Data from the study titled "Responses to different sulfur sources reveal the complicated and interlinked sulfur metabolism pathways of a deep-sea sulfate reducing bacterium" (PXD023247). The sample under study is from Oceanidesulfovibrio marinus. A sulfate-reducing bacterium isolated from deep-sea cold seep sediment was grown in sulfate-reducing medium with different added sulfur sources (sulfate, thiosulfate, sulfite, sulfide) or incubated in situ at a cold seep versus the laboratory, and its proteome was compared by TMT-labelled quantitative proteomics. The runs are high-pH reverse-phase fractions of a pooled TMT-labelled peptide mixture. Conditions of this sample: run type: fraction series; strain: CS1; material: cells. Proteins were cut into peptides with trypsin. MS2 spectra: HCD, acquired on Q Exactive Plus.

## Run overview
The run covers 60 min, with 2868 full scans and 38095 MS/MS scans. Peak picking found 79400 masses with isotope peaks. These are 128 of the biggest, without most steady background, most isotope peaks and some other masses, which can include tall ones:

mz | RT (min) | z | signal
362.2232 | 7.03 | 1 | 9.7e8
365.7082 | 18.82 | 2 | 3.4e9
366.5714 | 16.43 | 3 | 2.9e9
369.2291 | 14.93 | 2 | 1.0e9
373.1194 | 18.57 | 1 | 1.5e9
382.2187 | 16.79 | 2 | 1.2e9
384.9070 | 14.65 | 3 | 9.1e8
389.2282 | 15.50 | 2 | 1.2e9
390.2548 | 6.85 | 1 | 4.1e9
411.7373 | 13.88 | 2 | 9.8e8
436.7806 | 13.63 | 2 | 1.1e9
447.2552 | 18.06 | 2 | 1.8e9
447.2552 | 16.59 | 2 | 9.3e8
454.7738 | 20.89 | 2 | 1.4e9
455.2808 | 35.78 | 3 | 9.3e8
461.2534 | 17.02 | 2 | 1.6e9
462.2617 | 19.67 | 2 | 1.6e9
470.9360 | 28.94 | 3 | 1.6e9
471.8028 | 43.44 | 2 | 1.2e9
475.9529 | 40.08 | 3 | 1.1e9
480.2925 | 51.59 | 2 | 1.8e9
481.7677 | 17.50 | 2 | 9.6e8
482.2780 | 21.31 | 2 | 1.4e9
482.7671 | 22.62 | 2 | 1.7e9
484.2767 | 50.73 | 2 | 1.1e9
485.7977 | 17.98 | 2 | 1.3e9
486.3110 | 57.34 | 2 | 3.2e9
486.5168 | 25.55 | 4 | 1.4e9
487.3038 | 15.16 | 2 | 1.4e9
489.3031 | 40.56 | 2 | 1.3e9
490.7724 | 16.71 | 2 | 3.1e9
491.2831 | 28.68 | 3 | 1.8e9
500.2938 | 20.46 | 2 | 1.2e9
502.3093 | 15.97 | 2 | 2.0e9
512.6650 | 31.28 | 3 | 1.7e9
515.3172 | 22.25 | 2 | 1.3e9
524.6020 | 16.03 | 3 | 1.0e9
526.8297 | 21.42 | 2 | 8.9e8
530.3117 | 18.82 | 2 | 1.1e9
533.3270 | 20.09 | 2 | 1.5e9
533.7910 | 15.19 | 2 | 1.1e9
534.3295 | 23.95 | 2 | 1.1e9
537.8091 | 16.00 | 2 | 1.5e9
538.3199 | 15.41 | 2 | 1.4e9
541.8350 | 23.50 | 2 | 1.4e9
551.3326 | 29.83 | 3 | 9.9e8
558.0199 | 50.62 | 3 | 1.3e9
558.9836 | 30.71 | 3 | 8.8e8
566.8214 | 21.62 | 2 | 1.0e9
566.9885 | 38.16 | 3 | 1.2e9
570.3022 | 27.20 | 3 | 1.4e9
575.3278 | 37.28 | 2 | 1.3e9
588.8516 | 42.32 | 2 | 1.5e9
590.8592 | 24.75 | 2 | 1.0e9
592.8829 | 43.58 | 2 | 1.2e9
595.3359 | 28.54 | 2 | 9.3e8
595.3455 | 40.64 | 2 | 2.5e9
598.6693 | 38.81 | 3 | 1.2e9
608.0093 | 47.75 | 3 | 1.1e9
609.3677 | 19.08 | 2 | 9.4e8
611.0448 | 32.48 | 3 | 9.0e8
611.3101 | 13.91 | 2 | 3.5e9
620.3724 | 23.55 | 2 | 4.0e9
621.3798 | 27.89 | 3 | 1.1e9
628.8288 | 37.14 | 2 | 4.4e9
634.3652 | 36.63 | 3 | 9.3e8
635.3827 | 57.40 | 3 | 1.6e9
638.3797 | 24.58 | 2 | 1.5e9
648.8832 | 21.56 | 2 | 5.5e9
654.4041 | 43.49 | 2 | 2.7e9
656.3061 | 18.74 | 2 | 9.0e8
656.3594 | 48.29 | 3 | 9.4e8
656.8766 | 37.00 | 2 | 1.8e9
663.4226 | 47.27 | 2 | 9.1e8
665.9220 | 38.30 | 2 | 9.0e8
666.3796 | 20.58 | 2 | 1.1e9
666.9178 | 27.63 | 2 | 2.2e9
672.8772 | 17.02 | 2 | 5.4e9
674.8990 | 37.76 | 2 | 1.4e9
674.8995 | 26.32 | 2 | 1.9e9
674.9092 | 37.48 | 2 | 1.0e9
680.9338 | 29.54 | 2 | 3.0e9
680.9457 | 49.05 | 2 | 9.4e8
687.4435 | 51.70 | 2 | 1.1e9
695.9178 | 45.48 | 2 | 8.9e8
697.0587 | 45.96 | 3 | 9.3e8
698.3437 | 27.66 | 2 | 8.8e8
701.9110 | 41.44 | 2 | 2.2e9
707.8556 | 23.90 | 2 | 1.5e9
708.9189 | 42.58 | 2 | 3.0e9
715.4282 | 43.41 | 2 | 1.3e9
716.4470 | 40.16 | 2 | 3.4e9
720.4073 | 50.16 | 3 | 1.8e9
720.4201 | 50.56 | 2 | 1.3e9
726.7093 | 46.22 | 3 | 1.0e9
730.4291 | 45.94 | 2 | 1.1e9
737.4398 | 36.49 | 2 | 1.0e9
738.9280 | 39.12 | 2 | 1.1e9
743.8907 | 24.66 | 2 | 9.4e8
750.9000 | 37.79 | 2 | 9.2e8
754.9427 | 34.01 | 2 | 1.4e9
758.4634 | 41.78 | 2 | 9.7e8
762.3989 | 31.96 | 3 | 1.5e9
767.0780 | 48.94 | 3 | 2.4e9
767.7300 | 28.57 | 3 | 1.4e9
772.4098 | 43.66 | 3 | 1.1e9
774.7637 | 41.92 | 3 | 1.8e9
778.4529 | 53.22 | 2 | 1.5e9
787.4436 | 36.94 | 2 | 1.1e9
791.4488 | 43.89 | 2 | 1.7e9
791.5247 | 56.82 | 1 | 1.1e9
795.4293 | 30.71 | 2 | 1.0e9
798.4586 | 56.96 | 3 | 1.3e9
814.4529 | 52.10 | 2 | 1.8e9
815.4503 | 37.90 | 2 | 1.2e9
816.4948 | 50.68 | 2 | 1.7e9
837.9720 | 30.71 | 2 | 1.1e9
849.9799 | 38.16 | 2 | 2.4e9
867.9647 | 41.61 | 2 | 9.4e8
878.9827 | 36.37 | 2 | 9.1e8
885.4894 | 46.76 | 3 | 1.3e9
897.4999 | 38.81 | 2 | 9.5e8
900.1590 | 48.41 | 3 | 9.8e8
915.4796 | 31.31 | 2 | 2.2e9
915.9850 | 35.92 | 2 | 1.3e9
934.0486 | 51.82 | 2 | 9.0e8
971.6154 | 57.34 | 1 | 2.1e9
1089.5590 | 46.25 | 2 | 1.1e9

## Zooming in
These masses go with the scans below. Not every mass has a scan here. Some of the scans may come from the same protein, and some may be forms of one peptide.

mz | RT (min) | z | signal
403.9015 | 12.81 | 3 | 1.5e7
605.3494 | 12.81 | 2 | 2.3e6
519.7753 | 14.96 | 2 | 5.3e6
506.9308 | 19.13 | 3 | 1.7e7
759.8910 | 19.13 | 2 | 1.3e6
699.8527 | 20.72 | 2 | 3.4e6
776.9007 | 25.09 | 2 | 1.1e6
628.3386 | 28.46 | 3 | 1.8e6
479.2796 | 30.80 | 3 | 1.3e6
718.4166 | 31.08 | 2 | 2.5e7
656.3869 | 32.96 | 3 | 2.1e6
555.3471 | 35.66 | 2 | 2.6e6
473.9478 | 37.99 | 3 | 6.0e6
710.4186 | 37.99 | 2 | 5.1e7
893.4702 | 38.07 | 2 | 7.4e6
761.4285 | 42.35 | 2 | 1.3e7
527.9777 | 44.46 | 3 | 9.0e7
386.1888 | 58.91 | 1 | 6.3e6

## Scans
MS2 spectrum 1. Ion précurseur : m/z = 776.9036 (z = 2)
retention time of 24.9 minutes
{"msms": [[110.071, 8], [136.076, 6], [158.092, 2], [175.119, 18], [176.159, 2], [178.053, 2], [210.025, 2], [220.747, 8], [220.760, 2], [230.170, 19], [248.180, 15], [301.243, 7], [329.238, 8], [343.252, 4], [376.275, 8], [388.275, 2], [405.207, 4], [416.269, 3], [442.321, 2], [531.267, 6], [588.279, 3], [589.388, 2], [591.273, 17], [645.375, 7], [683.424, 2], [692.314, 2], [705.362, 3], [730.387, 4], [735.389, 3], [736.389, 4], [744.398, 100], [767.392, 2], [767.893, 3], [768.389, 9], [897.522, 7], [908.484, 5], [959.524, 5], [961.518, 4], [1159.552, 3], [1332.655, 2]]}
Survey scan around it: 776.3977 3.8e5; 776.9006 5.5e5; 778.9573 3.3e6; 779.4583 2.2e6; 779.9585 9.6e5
Fragment annotation: y1-NH3+ at 158.092, y1+ at 175.119, tag ion at 230.170, a1+ at 301.243, b1+ at 329.238, a2+ at 388.275, y3+ at 405.207, b2+ at 416.269, y5+ at 591.273, b5-CH4SO+ at 683.424, p-CH4SO++ at 744.398, p-H2O++ at 767.392, p-H2O++ isotope at 767.893, b7-CH4SO+ at 897.522, b7+ at 961.518, y11-CH4SO+ at 1159.552
Best hit: [+229.1629]-VSM[+15.9949]ALVDGETER at M+1, probability 0.60
From: histidine kinase (E8L03_18350, A0ABX6NJB0), if the peptide is right

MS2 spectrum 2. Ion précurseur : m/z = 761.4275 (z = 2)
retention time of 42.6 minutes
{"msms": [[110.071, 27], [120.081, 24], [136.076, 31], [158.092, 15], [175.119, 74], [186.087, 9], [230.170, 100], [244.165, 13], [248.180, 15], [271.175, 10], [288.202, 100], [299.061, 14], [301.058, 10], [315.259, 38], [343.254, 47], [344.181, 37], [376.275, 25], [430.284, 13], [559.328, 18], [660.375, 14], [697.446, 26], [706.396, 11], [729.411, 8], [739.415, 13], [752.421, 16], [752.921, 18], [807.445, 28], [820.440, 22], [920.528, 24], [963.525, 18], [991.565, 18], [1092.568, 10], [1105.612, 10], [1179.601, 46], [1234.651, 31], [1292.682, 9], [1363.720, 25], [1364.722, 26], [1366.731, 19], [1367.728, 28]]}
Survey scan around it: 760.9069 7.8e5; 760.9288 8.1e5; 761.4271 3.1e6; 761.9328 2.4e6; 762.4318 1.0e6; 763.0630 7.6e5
Fragment annotation: Imm-F at 120.081, y1-NH3+ at 158.092, y1+ at 175.119, AN internal at 186.087, tag ion at 230.170, y2-NH3+ at 271.175, y2+ at 288.202, a1+ at 315.259, b1+ at 343.254, b2+ at 430.284, b3+ at 559.328, b4+ at 660.375, p-H2O++ at 752.421, p-NH3++ at 752.921, b5+ at 807.445, b6+ at 920.528, y8+ at 963.525, b7+ at 991.565, y9+ at 1092.568, b8+ at 1105.612, y10+ at 1179.601, b9+ at 1234.651
Best hit: [+229.1629]-ISETFIANEIR, probability 0.99
From: Glycosyltransferase family 4 protein (E8L03_00615, A0ABX6NBQ6)

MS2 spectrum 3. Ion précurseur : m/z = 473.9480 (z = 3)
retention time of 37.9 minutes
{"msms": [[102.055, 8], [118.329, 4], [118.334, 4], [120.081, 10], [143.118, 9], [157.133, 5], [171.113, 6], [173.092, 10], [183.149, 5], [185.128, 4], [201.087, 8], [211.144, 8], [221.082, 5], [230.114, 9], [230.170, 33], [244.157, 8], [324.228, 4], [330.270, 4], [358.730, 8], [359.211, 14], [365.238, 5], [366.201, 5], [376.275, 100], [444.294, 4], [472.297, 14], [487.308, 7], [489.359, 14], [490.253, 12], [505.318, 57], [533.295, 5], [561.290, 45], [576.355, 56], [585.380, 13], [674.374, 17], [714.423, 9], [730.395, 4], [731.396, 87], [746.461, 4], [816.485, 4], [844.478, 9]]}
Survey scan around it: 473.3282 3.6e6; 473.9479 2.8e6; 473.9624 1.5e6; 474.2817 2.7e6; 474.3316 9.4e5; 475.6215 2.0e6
Fragment annotation: Imm-E at 102.055, LG-CO internal at 143.118, AL-CO internal at 157.133, LG internal at 171.113, AE-CO internal at 173.092, AL internal at 185.128, AE internal at 201.087, tag ion at 230.170, y2-H2O++ at 244.157, b1+ at 359.211, y1+ at 376.275, y2-H2O+ at 487.308, b2+ at 490.253, y2+ at 505.318, a3+ at 533.295, b3+ at 561.290, y3+ at 576.355, b4+ at 674.374, b5+ at 731.396, y5+ at 746.461, a6+ at 816.485, b6+ at 844.478
Best hit: [+229.1629]-EMALGLAEK[+229.1629], probability 0.99
From: RNA-binding protein KhpB (khpB, A0A6P1ZNG0)

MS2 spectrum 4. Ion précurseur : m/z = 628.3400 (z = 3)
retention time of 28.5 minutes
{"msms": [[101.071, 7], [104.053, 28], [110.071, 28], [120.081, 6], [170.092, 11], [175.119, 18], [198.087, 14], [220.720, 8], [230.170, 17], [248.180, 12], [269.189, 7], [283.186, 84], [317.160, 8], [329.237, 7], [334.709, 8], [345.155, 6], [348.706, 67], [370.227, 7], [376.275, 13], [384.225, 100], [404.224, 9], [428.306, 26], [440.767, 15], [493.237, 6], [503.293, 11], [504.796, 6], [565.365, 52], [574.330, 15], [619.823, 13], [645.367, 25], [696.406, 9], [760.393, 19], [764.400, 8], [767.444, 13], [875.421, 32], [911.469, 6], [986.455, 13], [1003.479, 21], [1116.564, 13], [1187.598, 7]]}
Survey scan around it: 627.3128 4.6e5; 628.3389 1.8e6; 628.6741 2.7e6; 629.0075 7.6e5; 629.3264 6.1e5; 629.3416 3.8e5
Fragment annotation: Imm-Q at 101.071, Imm-M at 104.053, Imm-H at 110.071, y1+ at 175.119, tag ion at 230.170, b3++ at 283.186, b1+ at 329.237, b4++ at 348.706, b5++ at 384.225, y3+ at 404.224, b2+ at 428.306, b6++ at 440.767, y9-H2O++ at 493.237, y4+ at 503.293, b7++ at 504.796, b3+ at 565.365, y5+ at 574.330, b9++ at 619.823, y6+ at 645.367, b4+ at 696.406, y7+ at 760.393, b5+ at 767.444, y8+ at 875.421, y9-NH3+ at 986.455, y9+ at 1003.479, y10+ at 1116.564, y11+ at 1187.598
Best hit: [+229.1629]-VVHMALQDDAAVQTR, probability 0.99
From: RNA-binding protein KhpB (khpB, A0A6P1ZNG0)

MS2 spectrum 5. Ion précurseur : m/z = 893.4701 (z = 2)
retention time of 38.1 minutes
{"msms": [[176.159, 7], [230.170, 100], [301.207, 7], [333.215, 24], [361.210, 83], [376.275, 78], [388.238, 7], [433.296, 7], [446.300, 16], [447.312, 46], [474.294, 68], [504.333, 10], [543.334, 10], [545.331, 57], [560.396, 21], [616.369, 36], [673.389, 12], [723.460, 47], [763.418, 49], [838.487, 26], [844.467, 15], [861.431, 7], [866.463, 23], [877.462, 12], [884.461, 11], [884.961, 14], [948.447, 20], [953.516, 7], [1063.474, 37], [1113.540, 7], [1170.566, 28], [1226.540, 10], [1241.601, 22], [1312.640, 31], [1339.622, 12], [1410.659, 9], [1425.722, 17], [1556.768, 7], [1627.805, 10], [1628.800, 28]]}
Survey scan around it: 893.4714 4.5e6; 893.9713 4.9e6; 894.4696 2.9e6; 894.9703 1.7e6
Fragment annotation: tag ion at 230.170, a1+ at 333.215, b1+ at 361.210, y1+ at 376.275, a2+ at 446.300, y2+ at 447.312, b2+ at 474.294, b3+ at 545.331, y3+ at 560.396, b4+ at 616.369, b5+ at 673.389, y4+ at 723.460, y5+ at 838.487, p-H2O++ at 884.461, p-NH3++ at 884.961, b7+ at 948.447, y6+ at 953.516, b8+ at 1063.474, y7+ at 1113.540, y8+ at 1170.566, b9+ at 1226.540, y9+ at 1241.601, y10+ at 1312.640, b10+ at 1339.622, b11+ at 1410.659, y11+ at 1425.722
Best hit: [+229.1629]-MIAAGC[+57.0215]DDYLAK[+229.1629], probability 0.99
From: histidine kinase (E8L03_18350, A0ABX6NJB0)

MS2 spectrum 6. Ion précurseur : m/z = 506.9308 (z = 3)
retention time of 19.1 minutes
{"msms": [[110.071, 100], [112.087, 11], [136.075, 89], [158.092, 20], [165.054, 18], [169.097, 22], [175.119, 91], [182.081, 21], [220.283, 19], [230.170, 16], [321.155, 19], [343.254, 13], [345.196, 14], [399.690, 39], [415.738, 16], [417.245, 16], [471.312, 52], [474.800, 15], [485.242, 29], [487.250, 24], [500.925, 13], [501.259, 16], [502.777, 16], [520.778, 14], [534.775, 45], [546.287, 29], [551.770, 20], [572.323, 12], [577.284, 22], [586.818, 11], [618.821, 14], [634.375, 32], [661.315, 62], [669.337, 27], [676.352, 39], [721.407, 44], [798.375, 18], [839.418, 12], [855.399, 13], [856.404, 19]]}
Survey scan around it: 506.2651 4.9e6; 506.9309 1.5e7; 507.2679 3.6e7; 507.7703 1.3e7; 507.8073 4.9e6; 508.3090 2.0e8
Fragment annotation: Imm-H at 110.071, Imm-R-NH3 at 112.087, Imm-Y at 136.075, y1-NH3+ at 158.092, y1+ at 175.119, tag ion at 230.170, b1+ at 343.254, y6++ at 399.690, y3+ at 417.245, b2+ at 471.312, b6++ at 487.250, p-H2O+++ at 500.925, p-H2O+++ isotope at 501.259, y4+ at 546.287, b7++ at 551.770, b3+ at 634.375, y5+ at 661.315, b4+ at 721.407, y6+ at 798.375
Best hit: [+229.1629]-LQYSHDELER, probability 0.99
From: histidine kinase (E8L03_18350, A0ABX6NJB0)

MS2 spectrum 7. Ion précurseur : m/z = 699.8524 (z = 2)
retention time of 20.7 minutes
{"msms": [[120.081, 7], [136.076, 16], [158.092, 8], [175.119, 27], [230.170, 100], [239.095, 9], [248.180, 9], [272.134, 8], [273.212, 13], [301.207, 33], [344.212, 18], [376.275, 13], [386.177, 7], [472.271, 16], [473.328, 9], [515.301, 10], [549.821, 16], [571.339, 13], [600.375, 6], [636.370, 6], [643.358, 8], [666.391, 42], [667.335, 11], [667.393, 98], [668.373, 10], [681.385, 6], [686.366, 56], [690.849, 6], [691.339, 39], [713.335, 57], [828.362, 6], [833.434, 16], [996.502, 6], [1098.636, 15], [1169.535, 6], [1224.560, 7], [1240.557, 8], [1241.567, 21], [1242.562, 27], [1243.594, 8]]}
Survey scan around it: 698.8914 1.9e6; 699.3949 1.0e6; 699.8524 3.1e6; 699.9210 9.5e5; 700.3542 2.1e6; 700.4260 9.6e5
Fragment annotation: Imm-F at 120.081, Imm-Y at 136.076, y1-NH3+ at 158.092, y1+ at 175.119, tag ion at 230.170, y2-NH3+ at 272.134, b1+ at 344.212, y3-NH3+ at 386.177, b2+ at 472.271, b3+ at 571.339, b4+ at 686.366, p-H2O++ at 690.849, p-NH3++ at 691.339, y5+ at 713.335, y6+ at 828.362, b5+ at 833.434, b6+ at 996.502
Best hit: [+229.1629]-NQVDFYNNR, probability 0.99
From: Sulfoacetaldehyde acetyltransferase (xsc, A0ABX6NHX6)

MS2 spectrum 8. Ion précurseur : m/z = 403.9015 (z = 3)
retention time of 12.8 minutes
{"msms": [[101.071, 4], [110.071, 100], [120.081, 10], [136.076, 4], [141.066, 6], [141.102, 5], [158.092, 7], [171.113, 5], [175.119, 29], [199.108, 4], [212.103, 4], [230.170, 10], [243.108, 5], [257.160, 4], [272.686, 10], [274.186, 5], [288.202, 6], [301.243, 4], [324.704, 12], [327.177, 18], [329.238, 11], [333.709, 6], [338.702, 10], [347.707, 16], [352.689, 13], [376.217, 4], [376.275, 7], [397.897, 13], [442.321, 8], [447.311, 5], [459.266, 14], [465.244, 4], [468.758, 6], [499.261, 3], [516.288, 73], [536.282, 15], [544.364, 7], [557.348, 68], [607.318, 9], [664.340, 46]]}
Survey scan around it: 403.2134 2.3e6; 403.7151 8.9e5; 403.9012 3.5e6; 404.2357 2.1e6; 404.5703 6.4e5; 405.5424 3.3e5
Fragment annotation: Imm-Q at 101.071, Imm-H at 110.071, y1-NH3+ at 158.092, y1+ at 175.119, tag ion at 230.170, GGQ internal at 243.108, y2-NH3+ at 257.160, y2+ at 274.186, a1+ at 301.243, y6++ at 327.177, b1+ at 329.238, b4-H2O++ at 338.702, b4++ at 347.707, b5++ at 376.217, p-H2O+++ at 397.897, b2+ at 442.321, y4+ at 459.266, b7++ at 468.758, y5-NH3+ at 499.261, y5+ at 516.288, b3+ at 557.348
Best hit: [+229.1629]-VLDHGGQVR, probability 0.99
From: histidine kinase (E8L03_18350, A0ABX6NJB0)

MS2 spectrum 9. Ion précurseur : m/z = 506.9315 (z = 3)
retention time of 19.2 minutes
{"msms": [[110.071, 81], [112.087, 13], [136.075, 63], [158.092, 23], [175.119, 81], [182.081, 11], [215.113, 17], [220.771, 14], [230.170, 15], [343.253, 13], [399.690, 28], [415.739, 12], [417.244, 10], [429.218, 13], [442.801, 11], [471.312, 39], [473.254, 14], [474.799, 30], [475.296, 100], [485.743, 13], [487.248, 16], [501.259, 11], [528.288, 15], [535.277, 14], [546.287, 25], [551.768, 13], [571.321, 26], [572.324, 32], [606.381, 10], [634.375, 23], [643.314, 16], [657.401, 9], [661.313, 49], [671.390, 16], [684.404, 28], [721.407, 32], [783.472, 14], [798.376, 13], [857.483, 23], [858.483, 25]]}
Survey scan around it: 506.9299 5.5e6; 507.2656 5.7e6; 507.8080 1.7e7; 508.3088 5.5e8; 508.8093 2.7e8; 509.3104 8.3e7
Same precursor as scan 6 and at about the same time. Recurring here: scan 6's b6++, b7++, y1+, y3+, y4+, y5+, y6+ and y6++.
Fragment annotation: Imm-H at 110.071, Imm-R-NH3 at 112.087, Imm-Y at 136.075, y1-NH3+ at 158.092, y1+ at 175.119, tag ion at 230.170, b1+ at 343.253, y6++ at 399.690, y3+ at 417.244, b2+ at 471.312, b6++ at 487.248, y4+ at 546.287, b7++ at 551.768, a3+ at 606.381, b3+ at 634.375, y5+ at 661.313, b4+ at 721.407, y6+ at 798.376
Best hit: [+229.1629]-LQYSHDELER, probability 0.99
From: histidine kinase (E8L03_18350, A0ABX6NJB0)

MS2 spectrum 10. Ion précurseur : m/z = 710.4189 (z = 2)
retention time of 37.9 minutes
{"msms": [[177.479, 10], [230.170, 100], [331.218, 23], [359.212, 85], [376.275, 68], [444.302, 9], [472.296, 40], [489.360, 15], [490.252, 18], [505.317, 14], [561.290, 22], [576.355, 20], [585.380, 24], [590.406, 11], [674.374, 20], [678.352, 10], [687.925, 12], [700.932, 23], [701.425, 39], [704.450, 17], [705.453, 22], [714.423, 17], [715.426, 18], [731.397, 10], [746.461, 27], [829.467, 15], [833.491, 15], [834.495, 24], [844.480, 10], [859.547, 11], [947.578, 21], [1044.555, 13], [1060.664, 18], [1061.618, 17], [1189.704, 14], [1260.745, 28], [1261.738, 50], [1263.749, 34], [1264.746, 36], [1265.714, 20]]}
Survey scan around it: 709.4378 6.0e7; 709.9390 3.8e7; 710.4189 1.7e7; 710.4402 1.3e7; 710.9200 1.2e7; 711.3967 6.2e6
The same neutral mass as scan 3, at another charge and at about the same time. The peaks in common include scan 3's b3+, b4+, b5+, b6+, y1+, y2+, y3+ and y5+.
Fragment annotation: tag ion at 230.170, a1+ at 331.218, b1+ at 359.212, y1+ at 376.275, b2+ at 490.252, y2+ at 505.317, b3+ at 561.290, y3+ at 576.355, b4+ at 674.374, b5+ at 731.397, y5+ at 746.461, b6+ at 844.480, y6+ at 859.547, b8+ at 1044.555, y8+ at 1061.618
Best hit: [+229.1629]-EMALGLAEK[+229.1629], probability 0.99
From: RNA-binding protein KhpB (khpB, A0A6P1ZNG0)
Another precursor seems to contribute: [+229.1629]-ELLENTLK[+229.1629]/2 at m/z 709.44, with b2+ at 472.296, y2+ at 489.360, b3+ at 585.380, y3+ at 590.406, y4+ at 704.450, b4+ at 714.423, y5+ at 833.491

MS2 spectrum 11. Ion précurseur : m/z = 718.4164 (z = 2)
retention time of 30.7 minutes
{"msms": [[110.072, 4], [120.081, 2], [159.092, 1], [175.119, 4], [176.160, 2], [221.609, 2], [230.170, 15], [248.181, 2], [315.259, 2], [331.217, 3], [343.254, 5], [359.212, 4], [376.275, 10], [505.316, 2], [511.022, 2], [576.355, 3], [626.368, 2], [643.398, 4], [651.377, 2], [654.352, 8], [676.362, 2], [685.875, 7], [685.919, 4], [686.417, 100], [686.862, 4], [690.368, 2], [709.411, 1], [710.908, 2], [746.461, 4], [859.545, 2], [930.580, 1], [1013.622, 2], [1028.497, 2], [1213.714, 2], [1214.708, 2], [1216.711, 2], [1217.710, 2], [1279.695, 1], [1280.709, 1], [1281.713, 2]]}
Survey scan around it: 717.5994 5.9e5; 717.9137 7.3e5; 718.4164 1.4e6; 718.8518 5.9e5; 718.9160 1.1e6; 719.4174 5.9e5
Relative to scan 10, the neutral mass is about 15.99 Da heavier. The peaks in common include that scan's b1+, y1+, y2+, y3+, y5+ and y6+. Moved by the same mass: that scan's b4+ to 690.368.
Fragment annotation: tag ion at 230.170, a1+ at 331.217, b1+ at 359.212, y1+ at 376.275, y2+ at 505.316, y3+ at 576.355, b4-CH4SO+ at 626.368, p-CH4SO++ at 686.417, b4+ at 690.368, p-H2O++ at 709.411, y5+ at 746.461, y6+ at 859.545, y7+ at 930.580, y8-CH4SO+ at 1013.622
Best hit: [+229.1629]-EM[+15.9949]ALGLAEK[+229.1629], probability 0.99
From: RNA-binding protein KhpB (khpB, A0A6P1ZNG0)

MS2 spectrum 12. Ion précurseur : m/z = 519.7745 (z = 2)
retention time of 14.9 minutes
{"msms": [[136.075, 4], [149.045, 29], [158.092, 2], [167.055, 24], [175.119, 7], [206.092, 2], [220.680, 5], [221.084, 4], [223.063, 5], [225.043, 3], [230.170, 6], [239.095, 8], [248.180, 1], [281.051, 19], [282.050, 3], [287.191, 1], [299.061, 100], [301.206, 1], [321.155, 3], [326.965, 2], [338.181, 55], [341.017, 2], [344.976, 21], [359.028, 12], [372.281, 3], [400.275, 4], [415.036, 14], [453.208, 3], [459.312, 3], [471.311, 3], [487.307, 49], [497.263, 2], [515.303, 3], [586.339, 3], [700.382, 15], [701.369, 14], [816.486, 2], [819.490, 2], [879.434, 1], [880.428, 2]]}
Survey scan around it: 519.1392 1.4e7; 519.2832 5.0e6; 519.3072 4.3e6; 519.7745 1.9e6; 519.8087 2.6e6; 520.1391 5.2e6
Fragment annotation: Imm-Y at 136.075, y1-NH3+ at 158.092, y1+ at 175.119, tag ion at 230.170, y2-NH3+ at 321.155, y2+ at 338.181, y3+ at 453.208, b4+ at 586.339, b5+ at 701.369
Best hit: [+229.1629]-LDAGDYR, probability 0.90
From: RNA-binding protein KhpB (khpB, A0A6P1ZNG0)

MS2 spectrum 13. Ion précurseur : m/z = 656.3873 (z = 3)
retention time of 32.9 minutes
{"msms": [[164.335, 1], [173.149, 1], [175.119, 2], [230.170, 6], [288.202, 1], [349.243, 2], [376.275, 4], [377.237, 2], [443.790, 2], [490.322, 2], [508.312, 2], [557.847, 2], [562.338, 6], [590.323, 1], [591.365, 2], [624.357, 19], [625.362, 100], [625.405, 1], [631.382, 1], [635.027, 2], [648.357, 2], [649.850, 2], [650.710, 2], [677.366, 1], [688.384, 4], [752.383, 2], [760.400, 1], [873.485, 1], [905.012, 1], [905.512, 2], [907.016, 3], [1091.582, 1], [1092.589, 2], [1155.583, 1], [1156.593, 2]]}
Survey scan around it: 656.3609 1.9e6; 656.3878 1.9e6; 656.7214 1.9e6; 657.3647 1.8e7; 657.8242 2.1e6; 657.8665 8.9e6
Fragment annotation: tag ion at 230.170, y1+ at 376.275, b4++ at 443.790, b5++ at 508.312, b6++ at 557.847, y3+ at 591.365, b7++ at 631.382, p-NH3+++ at 650.710, y4-H2O+ at 688.384
Best hit: [+229.1629]-AK[+229.1629]VEEVFDNTK[+229.1629], probability 0.90
From: Glycosyltransferase family 4 protein (E8L03_00615, A0ABX6NBQ6)

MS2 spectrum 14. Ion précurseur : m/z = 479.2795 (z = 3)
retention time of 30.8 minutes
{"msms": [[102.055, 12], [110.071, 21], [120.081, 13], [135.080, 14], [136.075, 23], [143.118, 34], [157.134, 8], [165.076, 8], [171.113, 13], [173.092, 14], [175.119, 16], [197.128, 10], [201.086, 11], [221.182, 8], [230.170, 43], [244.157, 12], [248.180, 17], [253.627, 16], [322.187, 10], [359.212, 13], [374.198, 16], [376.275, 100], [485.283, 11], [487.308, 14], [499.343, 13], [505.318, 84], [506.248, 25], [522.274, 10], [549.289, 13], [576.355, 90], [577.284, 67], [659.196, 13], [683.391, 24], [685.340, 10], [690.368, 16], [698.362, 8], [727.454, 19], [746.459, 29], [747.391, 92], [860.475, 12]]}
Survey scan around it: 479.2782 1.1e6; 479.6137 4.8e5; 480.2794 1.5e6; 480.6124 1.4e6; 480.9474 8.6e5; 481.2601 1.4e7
The same neutral mass as scan 11, in a different charge state and at about the same time. Shared peaks include that scan's b1+, b4+, y1+, y2+, y3+ and y5+.
Fragment annotation: Imm-E at 102.055, LG-CO internal at 143.118, LG internal at 171.113, AE-CO internal at 173.092, AE internal at 201.086, tag ion at 230.170, y2-H2O++ at 244.157, b1+ at 359.212, y1+ at 376.275, y2-H2O+ at 487.308, y2+ at 505.318, b2+ at 506.248, a3+ at 549.289, y3+ at 576.355, b3+ at 577.284, b5-CH4SO+ at 683.391, b4+ at 690.368, y5+ at 746.459, b5+ at 747.391, b6+ at 860.475
Best hit: [+229.1629]-EM[+15.9949]ALGLAEK[+229.1629], probability 0.99
From: RNA-binding protein KhpB (khpB, A0A6P1ZNG0)

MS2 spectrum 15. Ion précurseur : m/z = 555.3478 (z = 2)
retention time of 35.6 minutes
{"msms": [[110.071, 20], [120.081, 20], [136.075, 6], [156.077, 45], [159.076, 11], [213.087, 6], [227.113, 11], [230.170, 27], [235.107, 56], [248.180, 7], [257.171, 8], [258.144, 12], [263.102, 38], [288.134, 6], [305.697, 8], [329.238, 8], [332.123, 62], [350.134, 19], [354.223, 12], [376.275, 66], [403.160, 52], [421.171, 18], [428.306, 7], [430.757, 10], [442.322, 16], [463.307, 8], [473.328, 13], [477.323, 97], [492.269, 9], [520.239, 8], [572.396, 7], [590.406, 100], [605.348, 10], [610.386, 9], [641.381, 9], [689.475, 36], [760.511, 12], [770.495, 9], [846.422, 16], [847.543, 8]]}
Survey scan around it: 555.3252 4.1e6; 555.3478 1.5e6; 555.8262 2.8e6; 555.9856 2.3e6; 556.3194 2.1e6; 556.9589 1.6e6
Fragment annotation: Imm-H at 110.071, y1+ at 156.077, y2+ at 227.113, tag ion at 230.170, b1+ at 329.238, b2+ at 428.306, b6+ at 770.495
Best hit: [+229.1629]-VVLAGTLAH, probability 0.70
From: Glycosyltransferase family 4 protein (E8L03_00615, A0ABX6NBQ6), if the peptide is right

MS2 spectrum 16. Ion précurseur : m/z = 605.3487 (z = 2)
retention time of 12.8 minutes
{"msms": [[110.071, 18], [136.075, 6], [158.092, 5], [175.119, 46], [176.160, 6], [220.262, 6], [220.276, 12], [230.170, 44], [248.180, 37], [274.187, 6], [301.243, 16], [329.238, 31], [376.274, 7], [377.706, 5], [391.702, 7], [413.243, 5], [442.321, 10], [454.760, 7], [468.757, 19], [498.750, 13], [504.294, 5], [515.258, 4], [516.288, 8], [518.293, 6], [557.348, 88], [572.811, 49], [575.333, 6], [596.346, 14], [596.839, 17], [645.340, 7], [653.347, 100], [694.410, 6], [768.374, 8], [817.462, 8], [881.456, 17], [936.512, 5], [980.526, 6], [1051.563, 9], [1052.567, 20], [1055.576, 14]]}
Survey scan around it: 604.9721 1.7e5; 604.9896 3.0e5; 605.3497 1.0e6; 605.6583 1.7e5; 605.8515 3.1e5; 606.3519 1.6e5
Same neutral mass as scan 8, in a different charge state and at about the same time. The peaks in common include scan 8's b1+, b2+, b3+, b7++, y1+, y2+ and y5+.
Fragment annotation: Imm-H at 110.071, y1-NH3+ at 158.092, y1+ at 175.119, tag ion at 230.170, y2+ at 274.187, a1+ at 301.243, b1+ at 329.238, b2+ at 442.321, b7++ at 468.757, y5+ at 516.288, b8++ at 518.293, b3+ at 557.348, p-H2O++ at 596.346, p-NH3++ at 596.839, y6+ at 653.347, b4+ at 694.410, y7+ at 768.374, y8+ at 881.456, b7+ at 936.512
Best hit: [+229.1629]-VLDHGGQVR, probability 0.99
From: histidine kinase (E8L03_18350, A0ABX6NJB0)

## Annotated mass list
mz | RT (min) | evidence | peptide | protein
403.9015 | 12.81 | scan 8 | [+229.1629]-VLDHGGQVR | histidine kinase (A0ABX6NJB0)
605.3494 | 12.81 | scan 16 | [+229.1629]-VLDHGGQVR | histidine kinase (A0ABX6NJB0)
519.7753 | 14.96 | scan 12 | [+229.1629]-LDAGDYR | khpB
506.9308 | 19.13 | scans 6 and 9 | [+229.1629]-LQYSHDELER | histidine kinase (A0ABX6NJB0)
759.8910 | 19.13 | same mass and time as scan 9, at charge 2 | [+229.1629]-LQYSHDELER | histidine kinase (A0ABX6NJB0)
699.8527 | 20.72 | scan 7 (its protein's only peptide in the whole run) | [+229.1629]-NQVDFYNNR | xsc (rests on one peptide)
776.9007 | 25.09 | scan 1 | [+229.1629]-VSM[+15.9949]ALVDGETER at M+1 (uncertain) | histidine kinase (A0ABX6NJB0), if the peptide is right
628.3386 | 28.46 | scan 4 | [+229.1629]-VVHMALQDDAAVQTR | khpB
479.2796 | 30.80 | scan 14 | [+229.1629]-EM[+15.9949]ALGLAEK[+229.1629] | khpB
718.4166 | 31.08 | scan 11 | [+229.1629]-EM[+15.9949]ALGLAEK[+229.1629] | khpB
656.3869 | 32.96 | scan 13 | [+229.1629]-AK[+229.1629]VEEVFDNTK[+229.1629] | Glycosyltransferase family 4 protein (A0ABX6NBQ6)
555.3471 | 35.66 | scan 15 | [+229.1629]-VVLAGTLAH (uncertain) | Glycosyltransferase family 4 protein (A0ABX6NBQ6), if the peptide is right
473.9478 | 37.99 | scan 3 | [+229.1629]-EMALGLAEK[+229.1629] | khpB
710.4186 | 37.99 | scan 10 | [+229.1629]-EMALGLAEK[+229.1629] | khpB
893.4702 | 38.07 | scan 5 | [+229.1629]-MIAAGC[+57.0215]DDYLAK[+229.1629] | histidine kinase (A0ABX6NJB0)
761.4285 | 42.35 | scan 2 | [+229.1629]-ISETFIANEIR | Glycosyltransferase family 4 protein (A0ABX6NBQ6)
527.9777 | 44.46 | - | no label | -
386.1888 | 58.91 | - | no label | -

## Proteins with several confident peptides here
- Scans 2 and 13: 2 peptides of Glycosyltransferase family 4 protein (E8L03_00615, A0ABX6NBQ6). These scans cover residues 25-35 and 400-410 of its 466 residues. Scan 15 may belong here too.
- Scans 3, 4, 10, 11, 12 and 14: 3 peptides of RNA-binding protein KhpB (khpB, A0A6P1ZNG0). These scans cover residues 140-146, 155-163 and 183-197 of its 420 residues.
- Scans 5, 6, 8, 9 and 16: 3 peptides of histidine kinase (E8L03_18350, A0ABX6NJB0). These scans cover residues 110-118, 403-412 and 805-816 of its 983 residues. Scan 1 may belong here too.